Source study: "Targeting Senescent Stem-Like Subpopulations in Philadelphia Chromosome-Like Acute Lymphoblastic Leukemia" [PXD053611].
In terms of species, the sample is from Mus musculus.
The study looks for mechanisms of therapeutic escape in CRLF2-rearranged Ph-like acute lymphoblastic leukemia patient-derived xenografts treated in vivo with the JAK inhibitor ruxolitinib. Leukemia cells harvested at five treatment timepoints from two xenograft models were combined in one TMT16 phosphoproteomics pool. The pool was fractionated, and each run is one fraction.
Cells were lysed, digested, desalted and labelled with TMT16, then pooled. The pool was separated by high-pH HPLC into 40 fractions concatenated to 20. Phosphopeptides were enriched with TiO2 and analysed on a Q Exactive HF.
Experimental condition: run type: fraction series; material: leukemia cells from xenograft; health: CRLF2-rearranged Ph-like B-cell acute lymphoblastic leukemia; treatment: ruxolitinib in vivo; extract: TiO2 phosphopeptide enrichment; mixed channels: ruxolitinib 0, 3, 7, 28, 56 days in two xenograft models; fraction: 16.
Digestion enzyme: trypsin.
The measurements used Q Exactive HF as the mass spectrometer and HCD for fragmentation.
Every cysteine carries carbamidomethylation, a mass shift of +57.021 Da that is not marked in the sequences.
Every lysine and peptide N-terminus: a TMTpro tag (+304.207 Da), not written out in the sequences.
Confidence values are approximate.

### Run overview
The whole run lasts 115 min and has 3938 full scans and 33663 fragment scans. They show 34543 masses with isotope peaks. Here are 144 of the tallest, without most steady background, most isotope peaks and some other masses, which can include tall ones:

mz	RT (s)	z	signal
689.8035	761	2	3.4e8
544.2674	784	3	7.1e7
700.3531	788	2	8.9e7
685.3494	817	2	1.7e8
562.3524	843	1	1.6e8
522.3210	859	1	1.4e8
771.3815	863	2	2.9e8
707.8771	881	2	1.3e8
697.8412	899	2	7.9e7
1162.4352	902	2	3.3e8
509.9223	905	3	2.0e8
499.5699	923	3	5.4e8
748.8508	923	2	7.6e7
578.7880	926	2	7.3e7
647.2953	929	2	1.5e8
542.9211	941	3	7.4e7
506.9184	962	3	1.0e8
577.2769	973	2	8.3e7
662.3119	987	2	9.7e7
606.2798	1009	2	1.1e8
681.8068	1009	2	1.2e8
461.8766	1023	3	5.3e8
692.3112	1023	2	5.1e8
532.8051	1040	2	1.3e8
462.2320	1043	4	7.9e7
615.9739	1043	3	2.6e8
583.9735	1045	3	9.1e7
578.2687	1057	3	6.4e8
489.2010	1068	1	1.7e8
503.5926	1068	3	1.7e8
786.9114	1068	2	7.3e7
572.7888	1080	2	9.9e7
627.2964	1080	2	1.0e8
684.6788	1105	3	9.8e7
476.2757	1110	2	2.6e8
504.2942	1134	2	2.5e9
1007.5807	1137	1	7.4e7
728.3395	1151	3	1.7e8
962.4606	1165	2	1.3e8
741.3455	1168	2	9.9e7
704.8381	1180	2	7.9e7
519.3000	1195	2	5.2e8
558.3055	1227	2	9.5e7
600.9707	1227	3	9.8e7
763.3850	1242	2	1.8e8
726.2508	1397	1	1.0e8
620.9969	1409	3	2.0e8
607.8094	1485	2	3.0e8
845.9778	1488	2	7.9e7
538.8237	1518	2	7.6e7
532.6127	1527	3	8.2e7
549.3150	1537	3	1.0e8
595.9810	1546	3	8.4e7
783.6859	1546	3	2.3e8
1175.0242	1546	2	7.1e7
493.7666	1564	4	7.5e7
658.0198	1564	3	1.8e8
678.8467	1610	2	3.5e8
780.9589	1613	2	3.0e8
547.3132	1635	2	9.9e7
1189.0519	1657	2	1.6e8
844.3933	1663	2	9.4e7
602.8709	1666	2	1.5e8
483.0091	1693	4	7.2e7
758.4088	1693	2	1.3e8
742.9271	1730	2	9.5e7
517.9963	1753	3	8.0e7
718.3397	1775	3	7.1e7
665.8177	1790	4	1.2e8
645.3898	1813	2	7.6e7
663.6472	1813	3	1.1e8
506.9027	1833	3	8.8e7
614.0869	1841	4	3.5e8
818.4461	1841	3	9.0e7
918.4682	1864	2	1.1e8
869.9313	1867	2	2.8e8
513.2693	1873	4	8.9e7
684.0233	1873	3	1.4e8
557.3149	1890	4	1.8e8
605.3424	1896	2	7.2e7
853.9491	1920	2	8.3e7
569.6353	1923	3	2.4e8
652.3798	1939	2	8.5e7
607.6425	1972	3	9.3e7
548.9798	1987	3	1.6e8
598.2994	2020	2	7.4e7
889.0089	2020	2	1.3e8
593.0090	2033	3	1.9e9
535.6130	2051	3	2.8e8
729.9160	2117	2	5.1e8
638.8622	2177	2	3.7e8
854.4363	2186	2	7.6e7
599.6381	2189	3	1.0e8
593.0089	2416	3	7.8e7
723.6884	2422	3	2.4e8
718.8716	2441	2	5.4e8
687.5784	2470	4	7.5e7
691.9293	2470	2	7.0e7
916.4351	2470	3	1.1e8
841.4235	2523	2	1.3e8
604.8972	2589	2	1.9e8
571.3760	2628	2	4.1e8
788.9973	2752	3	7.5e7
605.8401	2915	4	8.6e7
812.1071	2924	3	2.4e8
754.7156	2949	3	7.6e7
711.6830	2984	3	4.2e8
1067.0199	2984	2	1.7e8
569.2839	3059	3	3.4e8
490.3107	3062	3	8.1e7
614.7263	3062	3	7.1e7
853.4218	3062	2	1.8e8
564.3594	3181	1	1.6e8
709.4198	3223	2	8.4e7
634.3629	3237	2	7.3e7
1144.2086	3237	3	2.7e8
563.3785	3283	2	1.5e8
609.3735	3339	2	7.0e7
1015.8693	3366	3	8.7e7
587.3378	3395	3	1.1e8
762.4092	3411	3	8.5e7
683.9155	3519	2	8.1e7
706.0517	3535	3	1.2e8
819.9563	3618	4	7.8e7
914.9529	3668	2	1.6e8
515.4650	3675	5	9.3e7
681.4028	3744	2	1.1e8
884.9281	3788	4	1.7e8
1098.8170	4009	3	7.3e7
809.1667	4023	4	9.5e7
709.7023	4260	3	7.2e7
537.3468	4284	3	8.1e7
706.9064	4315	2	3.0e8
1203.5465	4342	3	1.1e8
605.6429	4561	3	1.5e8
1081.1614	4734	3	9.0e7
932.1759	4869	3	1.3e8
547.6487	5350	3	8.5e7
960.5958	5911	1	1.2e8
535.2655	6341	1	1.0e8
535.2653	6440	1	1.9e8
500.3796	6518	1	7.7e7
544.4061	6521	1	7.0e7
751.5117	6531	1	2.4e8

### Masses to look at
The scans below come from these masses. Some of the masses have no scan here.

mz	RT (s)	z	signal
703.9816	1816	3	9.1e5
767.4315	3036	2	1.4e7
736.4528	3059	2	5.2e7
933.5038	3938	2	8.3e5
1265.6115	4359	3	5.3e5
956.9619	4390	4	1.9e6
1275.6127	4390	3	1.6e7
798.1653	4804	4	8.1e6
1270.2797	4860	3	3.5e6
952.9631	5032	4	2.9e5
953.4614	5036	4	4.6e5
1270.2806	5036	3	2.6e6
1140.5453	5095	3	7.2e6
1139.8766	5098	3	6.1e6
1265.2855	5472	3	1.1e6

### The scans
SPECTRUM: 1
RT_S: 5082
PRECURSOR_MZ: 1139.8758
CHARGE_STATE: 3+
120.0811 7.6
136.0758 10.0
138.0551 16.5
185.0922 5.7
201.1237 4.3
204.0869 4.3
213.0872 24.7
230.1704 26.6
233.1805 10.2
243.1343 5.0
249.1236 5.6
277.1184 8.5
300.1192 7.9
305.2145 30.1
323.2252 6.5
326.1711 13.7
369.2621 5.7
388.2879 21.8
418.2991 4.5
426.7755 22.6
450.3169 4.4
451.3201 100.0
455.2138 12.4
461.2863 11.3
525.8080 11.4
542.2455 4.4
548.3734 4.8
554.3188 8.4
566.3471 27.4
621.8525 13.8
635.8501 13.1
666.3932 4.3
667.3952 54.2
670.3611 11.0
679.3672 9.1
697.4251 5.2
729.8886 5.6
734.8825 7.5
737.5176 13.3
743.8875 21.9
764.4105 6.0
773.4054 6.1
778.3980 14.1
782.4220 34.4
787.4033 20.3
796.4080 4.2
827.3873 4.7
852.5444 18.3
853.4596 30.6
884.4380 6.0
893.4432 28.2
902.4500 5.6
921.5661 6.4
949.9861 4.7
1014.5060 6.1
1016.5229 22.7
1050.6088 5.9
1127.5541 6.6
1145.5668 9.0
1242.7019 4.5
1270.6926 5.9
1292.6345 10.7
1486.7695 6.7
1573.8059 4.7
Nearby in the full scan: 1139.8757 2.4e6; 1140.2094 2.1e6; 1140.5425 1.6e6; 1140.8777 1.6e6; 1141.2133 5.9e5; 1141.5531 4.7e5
Peak labels: 120.0811 F immonium; 136.0758 Y immonium; 185.0922 internal SP; 213.0872 internal PD; 243.1343 internal LE; 249.1236 internal EF-CO; 277.1184 internal EF; 300.1192 internal SPD; 305.2145 intact tag; 326.1711 internal PDL; 369.2621 b1 2+; 426.7755 b2 2+; 451.3201 y1; 455.2138 internal PDLE; 461.2863 b3-H3PO4 2+; 525.8080 b4-H3PO4 2+; 554.3188 b5-H3PO4 2+; 566.3471 y2; 635.8501 b6-H3PO4 2+; 667.3952 y3; 679.3672 b7-H3PO4 2+; 737.5176 b1; 743.8875 b8-H3PO4 2+; 764.4105 y4-H2O; 782.4220 y4; 787.4033 b9-H3PO4 2+; 827.3873 b9-H2O 2+; 852.5444 b2; 853.4596 y5; 893.4432 b11-H3PO4 2+; 921.5661 b3-H3PO4; 949.9861 b12-H3PO4 2+; 1014.5060 b13-H3PO4 2+; 1016.5229 y6; 1050.6088 b4-H3PO4; 1127.5541 y7-H2O; 1145.5668 y7; 1270.6926 b6-H3PO4; 1292.6345 y8; 1486.7695 b8-H3PO4; 1573.8059 b9-H3PO4
Potential peptides:
1. KDS(ph)EGYSESPDLEFEYADTDK - confident

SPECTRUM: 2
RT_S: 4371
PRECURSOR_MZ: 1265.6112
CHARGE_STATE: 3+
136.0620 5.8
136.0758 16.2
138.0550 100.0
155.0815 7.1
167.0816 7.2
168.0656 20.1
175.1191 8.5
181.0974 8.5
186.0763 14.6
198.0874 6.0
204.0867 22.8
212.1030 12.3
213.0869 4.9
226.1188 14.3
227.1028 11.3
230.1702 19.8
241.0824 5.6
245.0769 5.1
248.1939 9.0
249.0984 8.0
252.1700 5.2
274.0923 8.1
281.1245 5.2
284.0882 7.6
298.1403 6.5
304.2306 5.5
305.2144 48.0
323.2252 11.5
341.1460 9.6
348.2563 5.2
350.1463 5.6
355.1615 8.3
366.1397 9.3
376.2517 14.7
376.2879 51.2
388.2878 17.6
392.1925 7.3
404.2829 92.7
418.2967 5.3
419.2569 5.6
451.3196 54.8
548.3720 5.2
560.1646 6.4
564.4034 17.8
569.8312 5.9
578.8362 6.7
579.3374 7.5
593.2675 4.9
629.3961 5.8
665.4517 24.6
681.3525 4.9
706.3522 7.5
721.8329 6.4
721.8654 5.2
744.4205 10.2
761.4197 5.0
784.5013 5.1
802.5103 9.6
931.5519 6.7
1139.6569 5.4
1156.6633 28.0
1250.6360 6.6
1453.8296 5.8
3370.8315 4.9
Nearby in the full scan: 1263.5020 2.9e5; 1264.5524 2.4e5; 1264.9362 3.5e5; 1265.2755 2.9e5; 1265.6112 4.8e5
Peak labels: 226.1188 internal AGP; 298.1403 internal PEA; 305.2144 intact tag; 341.1460 internal PQD; 355.1615 internal QEP; 376.2879 a1; 404.2829 b1; 451.3196 y1; 564.4034 y2; 569.8312 y7-H2O 2+; 578.8362 y7 2+; 579.3374 y7 2+ isotope; 593.2675 internal PQEHT; 629.3961 b3; 665.4517 y3; 706.3522 internal PQEHTL; 744.4205 b4; 784.5013 y4-H2O; 802.5103 y4; 931.5519 y5; 1156.6633 y7; 1453.8296 y10
Potential peptides:
1. VPQDMAGPEALS(ph)PN(deam)MCQEPTVPQEHTLK via the M+1 peak - tentative
2. VPQDMAGPEALS(ph)PNMCQ(deam)EPTVPQEHTLK via the M+1 peak - doubtful
3. VPQDMAGPEALS(ph)PNMCQEPTVPQEHTLK via the M+2 peak - doubtful

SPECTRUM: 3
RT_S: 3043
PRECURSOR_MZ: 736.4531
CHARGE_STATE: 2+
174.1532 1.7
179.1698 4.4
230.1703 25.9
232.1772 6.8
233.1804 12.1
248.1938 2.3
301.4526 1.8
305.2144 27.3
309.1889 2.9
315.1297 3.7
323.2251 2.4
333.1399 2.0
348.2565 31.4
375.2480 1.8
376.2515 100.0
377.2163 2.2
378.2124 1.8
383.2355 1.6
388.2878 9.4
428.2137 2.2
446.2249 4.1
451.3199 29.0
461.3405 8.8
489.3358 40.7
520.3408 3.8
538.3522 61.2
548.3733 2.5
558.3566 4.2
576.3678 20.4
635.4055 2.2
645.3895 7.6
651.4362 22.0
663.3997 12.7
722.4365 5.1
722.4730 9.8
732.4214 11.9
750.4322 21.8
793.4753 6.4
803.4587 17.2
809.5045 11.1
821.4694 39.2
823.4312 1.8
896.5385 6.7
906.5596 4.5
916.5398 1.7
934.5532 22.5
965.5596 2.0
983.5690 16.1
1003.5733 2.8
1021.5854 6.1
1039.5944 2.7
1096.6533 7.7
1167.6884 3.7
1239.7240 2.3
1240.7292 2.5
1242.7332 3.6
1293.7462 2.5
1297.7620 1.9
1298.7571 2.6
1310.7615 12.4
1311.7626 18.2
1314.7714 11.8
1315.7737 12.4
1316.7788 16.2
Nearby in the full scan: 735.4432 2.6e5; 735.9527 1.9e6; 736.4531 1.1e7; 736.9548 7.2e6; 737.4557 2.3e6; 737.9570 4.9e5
Peak labels: 305.2144 intact tag; 333.1399 internal SSSA; 348.2565 a1; 376.2515 b1; 451.3199 y1; 461.3405 a2; 489.3358 b2; 520.3408 y2-H2O; 538.3522 y2; 548.3733 a3; 558.3566 b3-H2O; 576.3678 b3; 635.4055 a4; 645.3895 b4-H2O; 651.4362 y3; 663.3997 b4; 722.4365 a5; 722.4730 y4; 732.4214 b5-H2O; 750.4322 b5; 793.4753 a6; 803.4587 b6-H2O; 809.5045 y5; 821.4694 b6; 896.5385 y6; 906.5596 a7; 916.5398 b7-H2O; 934.5532 b7; 965.5596 y7-H2O; 983.5690 y7; 1003.5733 b8-H2O; 1021.5854 b8; 1096.6533 y8
Potential peptides:
1. AISSSAISK - confident

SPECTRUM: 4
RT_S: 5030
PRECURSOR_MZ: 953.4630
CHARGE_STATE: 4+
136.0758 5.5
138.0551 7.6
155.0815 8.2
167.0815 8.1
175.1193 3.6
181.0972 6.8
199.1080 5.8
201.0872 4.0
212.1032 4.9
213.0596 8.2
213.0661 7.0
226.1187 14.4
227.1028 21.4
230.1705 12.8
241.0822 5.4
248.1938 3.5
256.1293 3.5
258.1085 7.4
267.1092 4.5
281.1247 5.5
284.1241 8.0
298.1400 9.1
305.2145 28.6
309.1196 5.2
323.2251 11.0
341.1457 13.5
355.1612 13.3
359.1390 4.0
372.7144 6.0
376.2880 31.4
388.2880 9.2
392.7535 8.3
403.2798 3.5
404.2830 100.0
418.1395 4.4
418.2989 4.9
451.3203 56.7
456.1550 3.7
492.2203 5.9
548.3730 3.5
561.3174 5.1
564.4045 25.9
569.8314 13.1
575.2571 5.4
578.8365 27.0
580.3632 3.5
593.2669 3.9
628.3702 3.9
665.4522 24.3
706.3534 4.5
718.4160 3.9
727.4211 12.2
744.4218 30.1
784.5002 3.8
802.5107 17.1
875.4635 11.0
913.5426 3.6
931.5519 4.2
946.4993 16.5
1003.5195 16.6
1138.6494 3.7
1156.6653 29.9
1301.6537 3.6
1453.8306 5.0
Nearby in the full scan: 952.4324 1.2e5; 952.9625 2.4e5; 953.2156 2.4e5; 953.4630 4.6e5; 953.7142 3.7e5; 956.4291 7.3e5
Peak labels: 155.0815 internal GP; 181.0972 internal PT-H2O; 199.1080 internal PT; 201.0872 internal EA; 212.1032 internal PN; 226.1187 internal PQ; 227.1028 internal PE; 258.1085 internal QE; 267.1092 internal EH; 284.1241 internal GPE; 298.1400 internal PEA; 305.2145 intact tag; 341.1457 internal PQD; 355.1612 internal QEP; 359.1390 internal PNM(ox); 376.2880 a1; 392.7535 y4-H2O 2+; 404.2830 b1; 418.1395 internal CQE; 451.3203 y1; 492.2203 internal PQEH; 564.4045 y2; 569.8314 y7-H2O 2+; 578.8365 y7 2+; 593.2669 internal PQEHT; 628.3702 y8 2+; 665.4522 y3; 706.3534 internal PQEHTL; 718.4160 y10-H2O 2+; 727.4211 y10 2+; 744.4218 b4; 784.5002 y4-H2O; 802.5107 y4; 875.4635 b5; 913.5426 y5-H2O; 931.5519 y5; 946.4993 b6; 1003.5195 b7; 1138.6494 y7-H2O; 1156.6653 y7; 1453.8306 y10
Potential peptides:
1. VPQDMAGPEALS(ph)PNM(ox)CQEPTVPQEHTLK via the M+2 peak - leaning
2. VPQDMAGP(ox)EALS(ph)PNMCQEPTVPQEHTLK via the M+2 peak - doubtful
3. VPQDMAGPEALS(ph)P(ox)NMCQEPTVPQEHTLK via the M+2 peak - doubtful

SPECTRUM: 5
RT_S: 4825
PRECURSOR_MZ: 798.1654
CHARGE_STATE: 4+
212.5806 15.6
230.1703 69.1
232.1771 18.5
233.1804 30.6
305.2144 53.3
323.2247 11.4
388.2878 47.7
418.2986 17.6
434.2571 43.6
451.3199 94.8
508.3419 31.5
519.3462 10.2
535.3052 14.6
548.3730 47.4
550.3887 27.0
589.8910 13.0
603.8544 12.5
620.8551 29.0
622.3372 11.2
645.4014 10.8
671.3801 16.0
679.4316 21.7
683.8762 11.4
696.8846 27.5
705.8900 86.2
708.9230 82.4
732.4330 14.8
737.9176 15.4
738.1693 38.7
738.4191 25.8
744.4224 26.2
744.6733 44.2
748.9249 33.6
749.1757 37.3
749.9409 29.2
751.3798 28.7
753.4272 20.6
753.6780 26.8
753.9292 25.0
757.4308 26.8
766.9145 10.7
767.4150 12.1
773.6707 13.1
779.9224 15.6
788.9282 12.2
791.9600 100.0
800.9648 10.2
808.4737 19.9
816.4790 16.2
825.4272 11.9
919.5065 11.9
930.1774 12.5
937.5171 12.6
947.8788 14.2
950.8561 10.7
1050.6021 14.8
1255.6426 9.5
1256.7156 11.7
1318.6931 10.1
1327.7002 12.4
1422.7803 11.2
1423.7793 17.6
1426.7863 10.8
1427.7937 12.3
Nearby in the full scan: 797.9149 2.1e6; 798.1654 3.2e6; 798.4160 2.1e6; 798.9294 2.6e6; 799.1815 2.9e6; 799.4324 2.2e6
Peak labels: -
Potential peptides: no reliable match

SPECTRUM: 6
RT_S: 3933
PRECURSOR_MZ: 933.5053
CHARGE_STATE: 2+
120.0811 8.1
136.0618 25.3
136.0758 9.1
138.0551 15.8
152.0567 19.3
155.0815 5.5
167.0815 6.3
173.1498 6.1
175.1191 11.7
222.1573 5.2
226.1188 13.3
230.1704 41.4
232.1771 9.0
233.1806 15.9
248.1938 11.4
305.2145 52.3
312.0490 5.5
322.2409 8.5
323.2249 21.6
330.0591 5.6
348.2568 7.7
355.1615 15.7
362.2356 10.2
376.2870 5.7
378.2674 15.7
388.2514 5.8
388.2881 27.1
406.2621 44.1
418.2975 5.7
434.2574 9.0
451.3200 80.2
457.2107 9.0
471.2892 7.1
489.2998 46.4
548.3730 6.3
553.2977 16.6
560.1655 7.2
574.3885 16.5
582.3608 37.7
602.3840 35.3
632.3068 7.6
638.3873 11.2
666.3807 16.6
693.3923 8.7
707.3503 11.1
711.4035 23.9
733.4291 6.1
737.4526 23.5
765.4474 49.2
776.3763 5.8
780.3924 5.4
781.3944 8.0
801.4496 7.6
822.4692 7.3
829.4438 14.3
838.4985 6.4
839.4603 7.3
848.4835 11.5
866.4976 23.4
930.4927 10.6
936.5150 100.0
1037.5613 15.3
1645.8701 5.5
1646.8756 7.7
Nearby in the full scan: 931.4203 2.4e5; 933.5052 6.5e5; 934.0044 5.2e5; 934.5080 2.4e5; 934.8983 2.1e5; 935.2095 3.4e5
Peak labels: 136.0758 Y immonium; 305.2145 intact tag; 355.1615 internal PQE; 378.2674 a1; 406.2621 b1; 451.3200 y1; 489.2998 b2-CH4SO; 553.2977 b2; 582.3608 y2; 602.3840 b3-CH4SO; 638.3873 a3; 666.3807 b3; 693.3923 y3-H2O; 711.4035 y3; 765.4474 b4-CH4SO; 801.4496 a4; 829.4438 b4; 839.4603 y4; 866.4976 b5-CH4SO; 930.4927 b5; 936.5150 y5; 1037.5613 y6
Potential peptides:
1. TM(ox)LYTPQEMK - confident

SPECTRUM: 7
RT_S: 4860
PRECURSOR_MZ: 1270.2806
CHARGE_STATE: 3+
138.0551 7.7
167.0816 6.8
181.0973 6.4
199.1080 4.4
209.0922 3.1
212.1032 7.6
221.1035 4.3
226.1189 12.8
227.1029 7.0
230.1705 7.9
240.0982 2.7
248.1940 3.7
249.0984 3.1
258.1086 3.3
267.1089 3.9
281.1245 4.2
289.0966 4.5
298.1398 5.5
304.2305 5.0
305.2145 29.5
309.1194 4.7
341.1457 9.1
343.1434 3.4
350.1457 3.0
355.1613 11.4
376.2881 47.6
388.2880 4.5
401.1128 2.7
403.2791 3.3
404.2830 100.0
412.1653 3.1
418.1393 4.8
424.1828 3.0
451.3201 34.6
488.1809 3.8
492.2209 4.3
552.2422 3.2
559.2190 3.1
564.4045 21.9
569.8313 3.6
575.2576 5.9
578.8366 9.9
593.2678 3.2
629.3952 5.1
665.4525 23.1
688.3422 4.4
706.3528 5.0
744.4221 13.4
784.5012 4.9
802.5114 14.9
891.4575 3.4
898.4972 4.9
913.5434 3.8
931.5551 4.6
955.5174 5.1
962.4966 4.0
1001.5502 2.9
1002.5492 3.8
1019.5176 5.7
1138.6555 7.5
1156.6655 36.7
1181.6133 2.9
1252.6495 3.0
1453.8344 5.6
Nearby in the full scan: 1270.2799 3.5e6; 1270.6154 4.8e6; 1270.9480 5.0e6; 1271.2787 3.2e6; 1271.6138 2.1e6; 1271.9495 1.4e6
Peak labels: 181.0973 internal PT-H2O; 199.1080 internal PT; 209.0922 internal PE-H2O; 212.1032 internal PN; 226.1189 internal PQ; 227.1029 internal PE; 240.0982 internal QE-H2O; 249.0984 internal EH-H2O; 258.1086 internal QE; 267.1089 internal EH; 289.0966 internal CQ; 298.1398 internal PEA; 305.2145 intact tag; 341.1457 internal PQD; 343.1434 internal PNM; 355.1613 internal QEP; 376.2881 a1; 404.2830 b1; 418.1393 internal CQE; 451.3201 y1; 488.1809 internal PQDM(ox); 492.2209 internal PQEH; 559.2190 internal PQDM(ox)A; 564.4045 y2; 569.8313 y7-H2O 2+; 578.8366 y7 2+; 593.2678 internal PQEHT; 629.3952 b3; 665.4525 y3; 706.3528 internal PQEHTL; 744.4221 b4; 784.5012 y4-H2O; 802.5114 y4; 891.4575 b5; 898.4972 b6-CH4SO; 913.5434 y5-H2O; 931.5551 y5; 955.5174 b7-CH4SO; 962.4966 b6; 1019.5176 b7; 1138.6555 y7-H2O; 1156.6655 y7; 1181.6133 b9-CH4SO; 1252.6495 b10-CH4SO; 1453.8344 y10
Potential peptides:
1. VPQDM(ox)AGPEALS(ph)PNMCQEPTVPQEHTLK - fairly confident

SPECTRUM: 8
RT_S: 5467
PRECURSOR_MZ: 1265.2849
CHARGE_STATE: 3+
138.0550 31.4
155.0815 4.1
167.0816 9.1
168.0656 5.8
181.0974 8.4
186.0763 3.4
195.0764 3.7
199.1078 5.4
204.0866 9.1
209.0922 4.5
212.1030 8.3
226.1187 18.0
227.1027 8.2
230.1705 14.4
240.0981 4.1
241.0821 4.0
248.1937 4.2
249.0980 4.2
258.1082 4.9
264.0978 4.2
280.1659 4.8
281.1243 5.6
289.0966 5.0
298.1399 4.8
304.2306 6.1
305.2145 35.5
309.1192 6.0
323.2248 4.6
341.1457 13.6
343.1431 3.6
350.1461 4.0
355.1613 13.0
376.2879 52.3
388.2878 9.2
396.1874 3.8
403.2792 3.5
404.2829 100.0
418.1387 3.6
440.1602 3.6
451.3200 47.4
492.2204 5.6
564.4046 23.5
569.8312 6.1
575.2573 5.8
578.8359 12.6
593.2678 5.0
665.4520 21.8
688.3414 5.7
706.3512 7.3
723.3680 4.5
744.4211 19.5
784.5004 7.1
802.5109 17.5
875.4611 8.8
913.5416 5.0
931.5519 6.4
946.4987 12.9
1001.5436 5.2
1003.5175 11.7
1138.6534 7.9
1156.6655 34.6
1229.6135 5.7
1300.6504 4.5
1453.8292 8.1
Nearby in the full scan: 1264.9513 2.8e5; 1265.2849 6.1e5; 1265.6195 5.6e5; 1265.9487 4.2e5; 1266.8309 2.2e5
Peak labels: 155.0815 internal GP; 181.0974 internal PT-H2O; 199.1078 internal PT; 209.0922 internal PE-H2O; 212.1030 internal PN; 226.1187 internal PQ; 227.1027 internal PE; 240.0981 internal QE-H2O; 258.1082 internal QE; 289.0966 internal CQ; 298.1399 internal PEA; 305.2145 intact tag; 341.1457 internal PQD; 343.1431 internal PNM; 355.1613 internal QEP; 376.2879 a1; 404.2829 b1; 418.1387 internal CQE; 451.3200 y1; 492.2204 internal PQEH; 564.4046 y2; 569.8312 y7-H2O 2+; 578.8359 y7 2+; 593.2678 internal PQEHT; 665.4520 y3; 706.3512 internal PQEHTL; 744.4211 b4; 784.5004 y4-H2O; 802.5109 y4; 875.4611 b5; 913.5416 y5-H2O; 931.5519 y5; 946.4987 b6; 1003.5175 b7; 1138.6534 y7-H2O; 1156.6655 y7; 1229.6135 b9; 1300.6504 b10; 1453.8292 y10
Potential peptides:
1. VPQDMAGPEALS(ph)PNMCQEPTVPQEHTLK via the M+1 peak - fairly confident

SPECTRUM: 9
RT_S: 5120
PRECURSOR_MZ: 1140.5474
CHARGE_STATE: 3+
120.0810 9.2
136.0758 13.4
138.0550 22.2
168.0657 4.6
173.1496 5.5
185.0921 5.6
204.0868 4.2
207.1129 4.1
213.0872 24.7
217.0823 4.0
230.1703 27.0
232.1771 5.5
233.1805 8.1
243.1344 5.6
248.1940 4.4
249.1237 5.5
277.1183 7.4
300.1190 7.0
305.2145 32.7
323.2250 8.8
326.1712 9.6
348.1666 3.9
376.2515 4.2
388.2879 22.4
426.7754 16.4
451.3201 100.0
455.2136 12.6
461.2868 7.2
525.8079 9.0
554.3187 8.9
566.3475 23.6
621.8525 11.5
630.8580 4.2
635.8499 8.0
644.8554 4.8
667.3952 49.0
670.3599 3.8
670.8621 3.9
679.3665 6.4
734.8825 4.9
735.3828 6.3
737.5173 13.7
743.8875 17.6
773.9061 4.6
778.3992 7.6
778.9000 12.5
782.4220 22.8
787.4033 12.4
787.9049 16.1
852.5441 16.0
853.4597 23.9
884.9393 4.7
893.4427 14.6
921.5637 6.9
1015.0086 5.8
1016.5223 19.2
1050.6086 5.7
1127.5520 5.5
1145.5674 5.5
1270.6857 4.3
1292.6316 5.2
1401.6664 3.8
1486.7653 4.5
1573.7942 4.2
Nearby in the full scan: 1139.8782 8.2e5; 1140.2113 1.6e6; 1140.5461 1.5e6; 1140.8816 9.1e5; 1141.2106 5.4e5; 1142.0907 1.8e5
Peak labels: 120.0810 F immonium; 136.0758 Y immonium; 185.0921 internal SP; 213.0872 internal PD; 217.0823 internal SE; 243.1344 internal LE; 249.1237 internal EF-CO; 277.1183 internal EF; 300.1190 internal SPD; 305.2145 intact tag; 326.1712 internal PDL; 426.7754 b2 2+; 451.3201 y1; 455.2136 internal PDLE; 461.2868 b3-H3PO4 2+; 525.8079 b4-H3PO4 2+; 554.3187 b5-H3PO4 2+; 566.3475 y2; 635.8499 b6-H3PO4 2+; 667.3952 y3; 679.3665 b7-H3PO4 2+; 737.5173 b1; 743.8875 b8-H3PO4 2+; 782.4220 y4; 787.4033 b9-H3PO4 2+; 787.9049 b9-H3PO4 2+ isotope; 852.5441 b2; 853.4597 y5; 893.4427 b11-H3PO4 2+; 921.5637 b3-H3PO4; 1016.5223 y6; 1050.6086 b4-H3PO4; 1127.5520 y7-H2O; 1145.5674 y7; 1270.6857 b6-H3PO4; 1292.6316 y8; 1486.7653 b8-H3PO4; 1573.7942 b9-H3PO4
Potential peptides:
1. KDS(ph)EGYSESPDLEFEYADTDK via the M+2 peak - confident

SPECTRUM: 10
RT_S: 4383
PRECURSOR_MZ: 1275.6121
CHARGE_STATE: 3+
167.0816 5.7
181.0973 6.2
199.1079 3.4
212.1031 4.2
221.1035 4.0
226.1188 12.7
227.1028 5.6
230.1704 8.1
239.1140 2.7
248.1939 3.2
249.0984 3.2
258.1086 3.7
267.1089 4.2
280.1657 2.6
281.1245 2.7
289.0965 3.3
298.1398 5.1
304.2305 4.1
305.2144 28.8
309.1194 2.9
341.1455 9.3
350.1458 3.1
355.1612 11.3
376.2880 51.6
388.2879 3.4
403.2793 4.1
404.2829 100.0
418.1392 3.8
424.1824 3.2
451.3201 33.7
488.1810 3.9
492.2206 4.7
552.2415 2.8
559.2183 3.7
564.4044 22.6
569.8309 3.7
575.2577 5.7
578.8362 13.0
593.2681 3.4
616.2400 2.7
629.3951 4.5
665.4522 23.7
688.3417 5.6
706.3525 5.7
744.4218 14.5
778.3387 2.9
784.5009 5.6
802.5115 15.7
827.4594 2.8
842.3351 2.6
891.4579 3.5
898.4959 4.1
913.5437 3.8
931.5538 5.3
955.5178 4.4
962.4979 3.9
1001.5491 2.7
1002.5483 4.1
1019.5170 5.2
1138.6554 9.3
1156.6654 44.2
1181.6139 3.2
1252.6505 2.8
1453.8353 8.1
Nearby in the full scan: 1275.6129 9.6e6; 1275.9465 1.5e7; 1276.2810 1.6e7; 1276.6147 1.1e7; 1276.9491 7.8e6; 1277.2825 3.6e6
Against scan 7, this peptide measures about 15.99 Da heavier. Recurring here: scan 7's y1, y2, y3, y4, y5, y7, y7 2+ and y10.
Peak labels: 181.0973 internal PT-H2O; 199.1079 internal PT; 212.1031 internal PN; 221.1035 internal HT-H2O; 226.1188 internal PQ; 227.1028 internal PE; 239.1140 internal HT; 249.0984 internal EH-H2O; 258.1086 internal QE; 267.1089 internal EH; 289.0965 internal CQ; 298.1398 internal PEA; 305.2144 intact tag; 341.1455 internal PQD; 355.1612 internal QEP; 376.2880 a1; 404.2829 b1; 418.1392 internal CQE; 451.3201 y1; 488.1810 internal PQDM(ox); 492.2206 internal PQEH; 559.2183 internal PQDM(ox)A; 564.4044 y2; 569.8309 y7-H2O 2+; 578.8362 y7 2+; 593.2681 internal PQEHT; 616.2400 internal PQDM(ox)AG; 629.3951 b3; 665.4522 y3; 706.3525 internal PQEHTL; 744.4218 b4; 784.5009 y4-H2O; 802.5115 y4; 827.4594 b5-CH4SO; 891.4579 b5; 898.4959 b6-CH4SO; 913.5437 y5-H2O; 931.5538 y5; 955.5178 b7-CH4SO; 962.4979 b6; 1019.5170 b7; 1138.6554 y7-H2O; 1156.6654 y7; 1181.6139 b9-CH4SO; 1252.6505 b10-CH4SO; 1453.8353 y10
Potential peptides:
1. VPQDM(ox)AGPEALS(ph)PNM(ox)CQEPTVPQEHTLK - fairly confident

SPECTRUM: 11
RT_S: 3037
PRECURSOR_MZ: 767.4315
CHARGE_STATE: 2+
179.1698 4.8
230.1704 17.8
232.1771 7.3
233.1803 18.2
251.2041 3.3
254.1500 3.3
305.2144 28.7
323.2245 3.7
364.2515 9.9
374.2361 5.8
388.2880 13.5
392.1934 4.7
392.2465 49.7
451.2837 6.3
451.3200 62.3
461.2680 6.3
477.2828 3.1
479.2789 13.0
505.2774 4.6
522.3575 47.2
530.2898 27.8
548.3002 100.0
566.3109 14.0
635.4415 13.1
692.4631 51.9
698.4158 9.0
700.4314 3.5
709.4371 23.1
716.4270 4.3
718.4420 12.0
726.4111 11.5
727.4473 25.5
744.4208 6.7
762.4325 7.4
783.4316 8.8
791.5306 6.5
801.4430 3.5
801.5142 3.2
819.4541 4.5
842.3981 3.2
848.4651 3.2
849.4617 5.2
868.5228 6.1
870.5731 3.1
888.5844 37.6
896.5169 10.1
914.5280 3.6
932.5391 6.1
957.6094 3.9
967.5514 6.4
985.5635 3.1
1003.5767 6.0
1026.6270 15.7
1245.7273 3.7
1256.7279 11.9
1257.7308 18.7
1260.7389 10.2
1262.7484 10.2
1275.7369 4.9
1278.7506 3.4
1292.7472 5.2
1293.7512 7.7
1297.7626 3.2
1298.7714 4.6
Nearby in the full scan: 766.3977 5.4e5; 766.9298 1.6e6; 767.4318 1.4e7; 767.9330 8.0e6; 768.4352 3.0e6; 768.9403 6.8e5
Peak labels: 254.1500 internal PVG; 305.2144 intact tag; 364.2515 a1; 392.2465 b1; 451.2837 a2; 451.3200 y1; 461.2680 b2-H2O; 479.2789 b2; 522.3575 y2; 548.3002 b3-H3PO4; 635.4415 y3; 692.4631 y4; 718.4420 precursor-H3PO4 2+; 744.4208 b5-H3PO4; 791.5306 y5; 801.4430 b6-H3PO4; 842.3981 b5; 888.5844 y6; 914.5280 b7-H3PO4; 957.6094 y7-H3PO4; 985.5635 b8-H3PO4
Potential peptides:
1. SSS(ph)PVGLAK - confident

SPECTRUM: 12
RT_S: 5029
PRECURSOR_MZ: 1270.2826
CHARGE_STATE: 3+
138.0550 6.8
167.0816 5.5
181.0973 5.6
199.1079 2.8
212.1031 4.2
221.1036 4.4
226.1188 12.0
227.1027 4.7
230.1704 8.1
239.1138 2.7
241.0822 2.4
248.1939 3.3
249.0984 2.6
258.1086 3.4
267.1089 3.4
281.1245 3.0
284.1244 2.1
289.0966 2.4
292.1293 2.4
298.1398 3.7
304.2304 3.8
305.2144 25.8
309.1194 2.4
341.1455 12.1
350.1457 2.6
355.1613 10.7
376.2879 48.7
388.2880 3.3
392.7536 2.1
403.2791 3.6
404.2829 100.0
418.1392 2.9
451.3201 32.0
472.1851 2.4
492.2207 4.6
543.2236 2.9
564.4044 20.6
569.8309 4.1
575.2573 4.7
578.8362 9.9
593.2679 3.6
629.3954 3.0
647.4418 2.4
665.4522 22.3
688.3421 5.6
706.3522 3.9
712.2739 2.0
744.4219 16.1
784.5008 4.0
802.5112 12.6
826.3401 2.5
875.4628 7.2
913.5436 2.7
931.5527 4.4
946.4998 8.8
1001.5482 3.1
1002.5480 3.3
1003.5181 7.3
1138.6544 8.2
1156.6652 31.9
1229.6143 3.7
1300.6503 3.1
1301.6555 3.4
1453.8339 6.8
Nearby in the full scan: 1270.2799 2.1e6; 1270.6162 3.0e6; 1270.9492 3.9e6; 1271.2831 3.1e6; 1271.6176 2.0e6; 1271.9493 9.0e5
The same precursor as scan 7, but 3 min later. A modification may sit on another residue here, which would move the fragments between the two sites. Recurring here: scan 7's y1, y2, y3, y4, y5, y7, y7 2+ and y10.
Peak labels: 181.0973 internal PT-H2O; 199.1079 internal PT; 212.1031 internal PN; 221.1036 internal HT-H2O; 226.1188 internal PQ; 227.1027 internal PE; 239.1138 internal HT; 249.0984 internal EH-H2O; 258.1086 internal QE; 267.1089 internal EH; 284.1244 internal GPE; 289.0966 internal CQ; 298.1398 internal PEA; 305.2144 intact tag; 341.1455 internal PQD; 355.1613 internal QEP; 376.2879 a1; 392.7536 y4-H2O 2+; 404.2829 b1; 418.1392 internal CQE; 451.3201 y1; 472.1851 internal PQDM; 492.2207 internal PQEH; 543.2236 internal PQDMA; 564.4044 y2; 569.8309 y7-H2O 2+; 578.8362 y7 2+; 593.2679 internal PQEHT; 629.3954 b3; 647.4418 y3-H2O; 665.4522 y3; 706.3522 internal PQEHTL; 744.4219 b4; 784.5008 y4-H2O; 802.5112 y4; 875.4628 b5; 913.5436 y5-H2O; 931.5527 y5; 946.4998 b6; 1003.5181 b7; 1138.6544 y7-H2O; 1156.6652 y7; 1229.6143 b9; 1300.6503 b10; 1301.6555 b10 isotope; 1453.8339 y10
Potential peptides:
1. VPQDMAGPEALS(ph)PNM(ox)CQEPTVPQEHTLK - confident

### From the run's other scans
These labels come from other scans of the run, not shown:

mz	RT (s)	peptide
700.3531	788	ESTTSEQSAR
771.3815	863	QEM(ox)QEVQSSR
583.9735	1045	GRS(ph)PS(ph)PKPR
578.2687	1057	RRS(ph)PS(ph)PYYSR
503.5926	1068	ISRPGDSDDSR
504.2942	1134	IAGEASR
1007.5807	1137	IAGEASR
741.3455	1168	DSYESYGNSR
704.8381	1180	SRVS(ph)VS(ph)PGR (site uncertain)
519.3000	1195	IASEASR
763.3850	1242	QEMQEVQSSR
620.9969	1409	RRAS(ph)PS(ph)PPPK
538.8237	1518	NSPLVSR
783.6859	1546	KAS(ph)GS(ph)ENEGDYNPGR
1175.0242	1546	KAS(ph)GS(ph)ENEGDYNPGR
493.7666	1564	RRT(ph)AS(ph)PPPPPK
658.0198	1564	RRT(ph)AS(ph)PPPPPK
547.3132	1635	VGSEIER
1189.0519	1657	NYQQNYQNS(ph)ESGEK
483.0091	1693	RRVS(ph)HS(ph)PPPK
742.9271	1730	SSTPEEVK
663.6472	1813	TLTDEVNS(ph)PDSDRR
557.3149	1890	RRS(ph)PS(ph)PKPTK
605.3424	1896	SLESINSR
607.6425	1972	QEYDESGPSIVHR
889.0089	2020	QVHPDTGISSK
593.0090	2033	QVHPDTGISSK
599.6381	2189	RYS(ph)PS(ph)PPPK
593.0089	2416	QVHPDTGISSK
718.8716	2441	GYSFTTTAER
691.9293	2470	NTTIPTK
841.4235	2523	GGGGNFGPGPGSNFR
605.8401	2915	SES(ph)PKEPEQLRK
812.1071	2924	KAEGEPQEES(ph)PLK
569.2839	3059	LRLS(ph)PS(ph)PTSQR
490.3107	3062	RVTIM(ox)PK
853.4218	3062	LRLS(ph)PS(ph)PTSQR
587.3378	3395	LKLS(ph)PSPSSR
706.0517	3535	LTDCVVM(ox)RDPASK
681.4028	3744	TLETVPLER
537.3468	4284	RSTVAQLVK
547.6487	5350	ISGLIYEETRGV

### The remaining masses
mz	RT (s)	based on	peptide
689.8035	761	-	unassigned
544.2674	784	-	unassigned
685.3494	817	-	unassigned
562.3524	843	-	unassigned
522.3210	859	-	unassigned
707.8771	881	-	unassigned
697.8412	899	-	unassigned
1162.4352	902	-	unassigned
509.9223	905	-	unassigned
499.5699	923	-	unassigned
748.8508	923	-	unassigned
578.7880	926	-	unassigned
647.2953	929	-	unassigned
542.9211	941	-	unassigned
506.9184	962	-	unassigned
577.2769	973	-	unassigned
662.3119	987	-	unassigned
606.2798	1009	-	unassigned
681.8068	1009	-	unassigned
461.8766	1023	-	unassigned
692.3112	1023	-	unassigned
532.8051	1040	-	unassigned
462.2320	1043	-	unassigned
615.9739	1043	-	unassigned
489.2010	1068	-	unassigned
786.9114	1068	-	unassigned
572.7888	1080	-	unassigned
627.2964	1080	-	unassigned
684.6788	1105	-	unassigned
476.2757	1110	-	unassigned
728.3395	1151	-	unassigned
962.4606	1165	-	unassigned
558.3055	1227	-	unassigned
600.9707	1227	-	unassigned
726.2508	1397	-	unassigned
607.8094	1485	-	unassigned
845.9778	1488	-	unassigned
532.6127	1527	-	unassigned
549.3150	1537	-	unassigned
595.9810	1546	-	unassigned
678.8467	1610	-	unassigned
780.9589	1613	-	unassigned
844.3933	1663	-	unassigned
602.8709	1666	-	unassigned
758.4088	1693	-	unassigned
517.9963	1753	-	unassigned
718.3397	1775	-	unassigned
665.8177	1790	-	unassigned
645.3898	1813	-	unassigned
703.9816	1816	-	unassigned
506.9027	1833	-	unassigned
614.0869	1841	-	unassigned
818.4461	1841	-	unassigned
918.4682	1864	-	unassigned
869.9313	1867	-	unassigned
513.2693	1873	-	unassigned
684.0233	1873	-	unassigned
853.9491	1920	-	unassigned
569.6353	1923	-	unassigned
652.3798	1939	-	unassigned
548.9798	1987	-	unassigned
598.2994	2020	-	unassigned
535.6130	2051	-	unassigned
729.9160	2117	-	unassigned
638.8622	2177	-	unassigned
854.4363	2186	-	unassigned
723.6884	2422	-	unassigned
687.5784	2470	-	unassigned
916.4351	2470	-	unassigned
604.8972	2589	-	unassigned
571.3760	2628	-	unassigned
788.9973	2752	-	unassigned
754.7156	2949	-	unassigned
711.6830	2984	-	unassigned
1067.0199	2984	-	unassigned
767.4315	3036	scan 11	SSS(ph)PVGLAK
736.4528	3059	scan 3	AISSSAISK
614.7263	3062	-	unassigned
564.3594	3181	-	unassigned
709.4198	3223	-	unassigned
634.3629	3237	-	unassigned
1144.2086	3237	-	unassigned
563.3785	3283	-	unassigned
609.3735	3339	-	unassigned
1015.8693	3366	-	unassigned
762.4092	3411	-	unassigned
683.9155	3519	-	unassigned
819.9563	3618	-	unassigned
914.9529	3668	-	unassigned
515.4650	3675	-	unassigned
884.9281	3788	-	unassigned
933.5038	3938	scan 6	TM(ox)LYTPQEMK
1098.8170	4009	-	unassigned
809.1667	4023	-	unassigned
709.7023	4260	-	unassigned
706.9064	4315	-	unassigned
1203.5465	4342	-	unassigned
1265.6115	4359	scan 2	VPQDMAGPEALS(ph)PN(deam)MCQEPTVPQEHTLK via the M+1 peak (uncertain)
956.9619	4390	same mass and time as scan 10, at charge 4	VPQDM(ox)AGPEALS(ph)PNM(ox)CQEPTVPQEHTLK
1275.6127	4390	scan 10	VPQDM(ox)AGPEALS(ph)PNM(ox)CQEPTVPQEHTLK
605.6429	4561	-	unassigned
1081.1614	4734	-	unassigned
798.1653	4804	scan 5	unassigned
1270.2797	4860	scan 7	VPQDM(ox)AGPEALS(ph)PNMCQEPTVPQEHTLK
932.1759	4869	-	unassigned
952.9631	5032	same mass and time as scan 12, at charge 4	VPQDMAGPEALS(ph)PNM(ox)CQEPTVPQEHTLK
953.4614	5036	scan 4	VPQDMAGPEALS(ph)PNM(ox)CQEPTVPQEHTLK via the M+2 peak (site uncertain)
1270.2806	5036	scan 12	VPQDMAGPEALS(ph)PNM(ox)CQEPTVPQEHTLK
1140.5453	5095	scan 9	KDS(ph)EGYSESPDLEFEYADTDK via the M+2 peak
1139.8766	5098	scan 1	KDS(ph)EGYSESPDLEFEYADTDK
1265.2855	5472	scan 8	VPQDMAGPEALS(ph)PNMCQEPTVPQEHTLK via the M+1 peak
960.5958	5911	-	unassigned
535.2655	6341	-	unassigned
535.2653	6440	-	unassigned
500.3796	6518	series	likely an ethoxylated polymer, in a series with steps of C2H4O
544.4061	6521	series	likely an ethoxylated polymer, in a series with steps of C2H4O
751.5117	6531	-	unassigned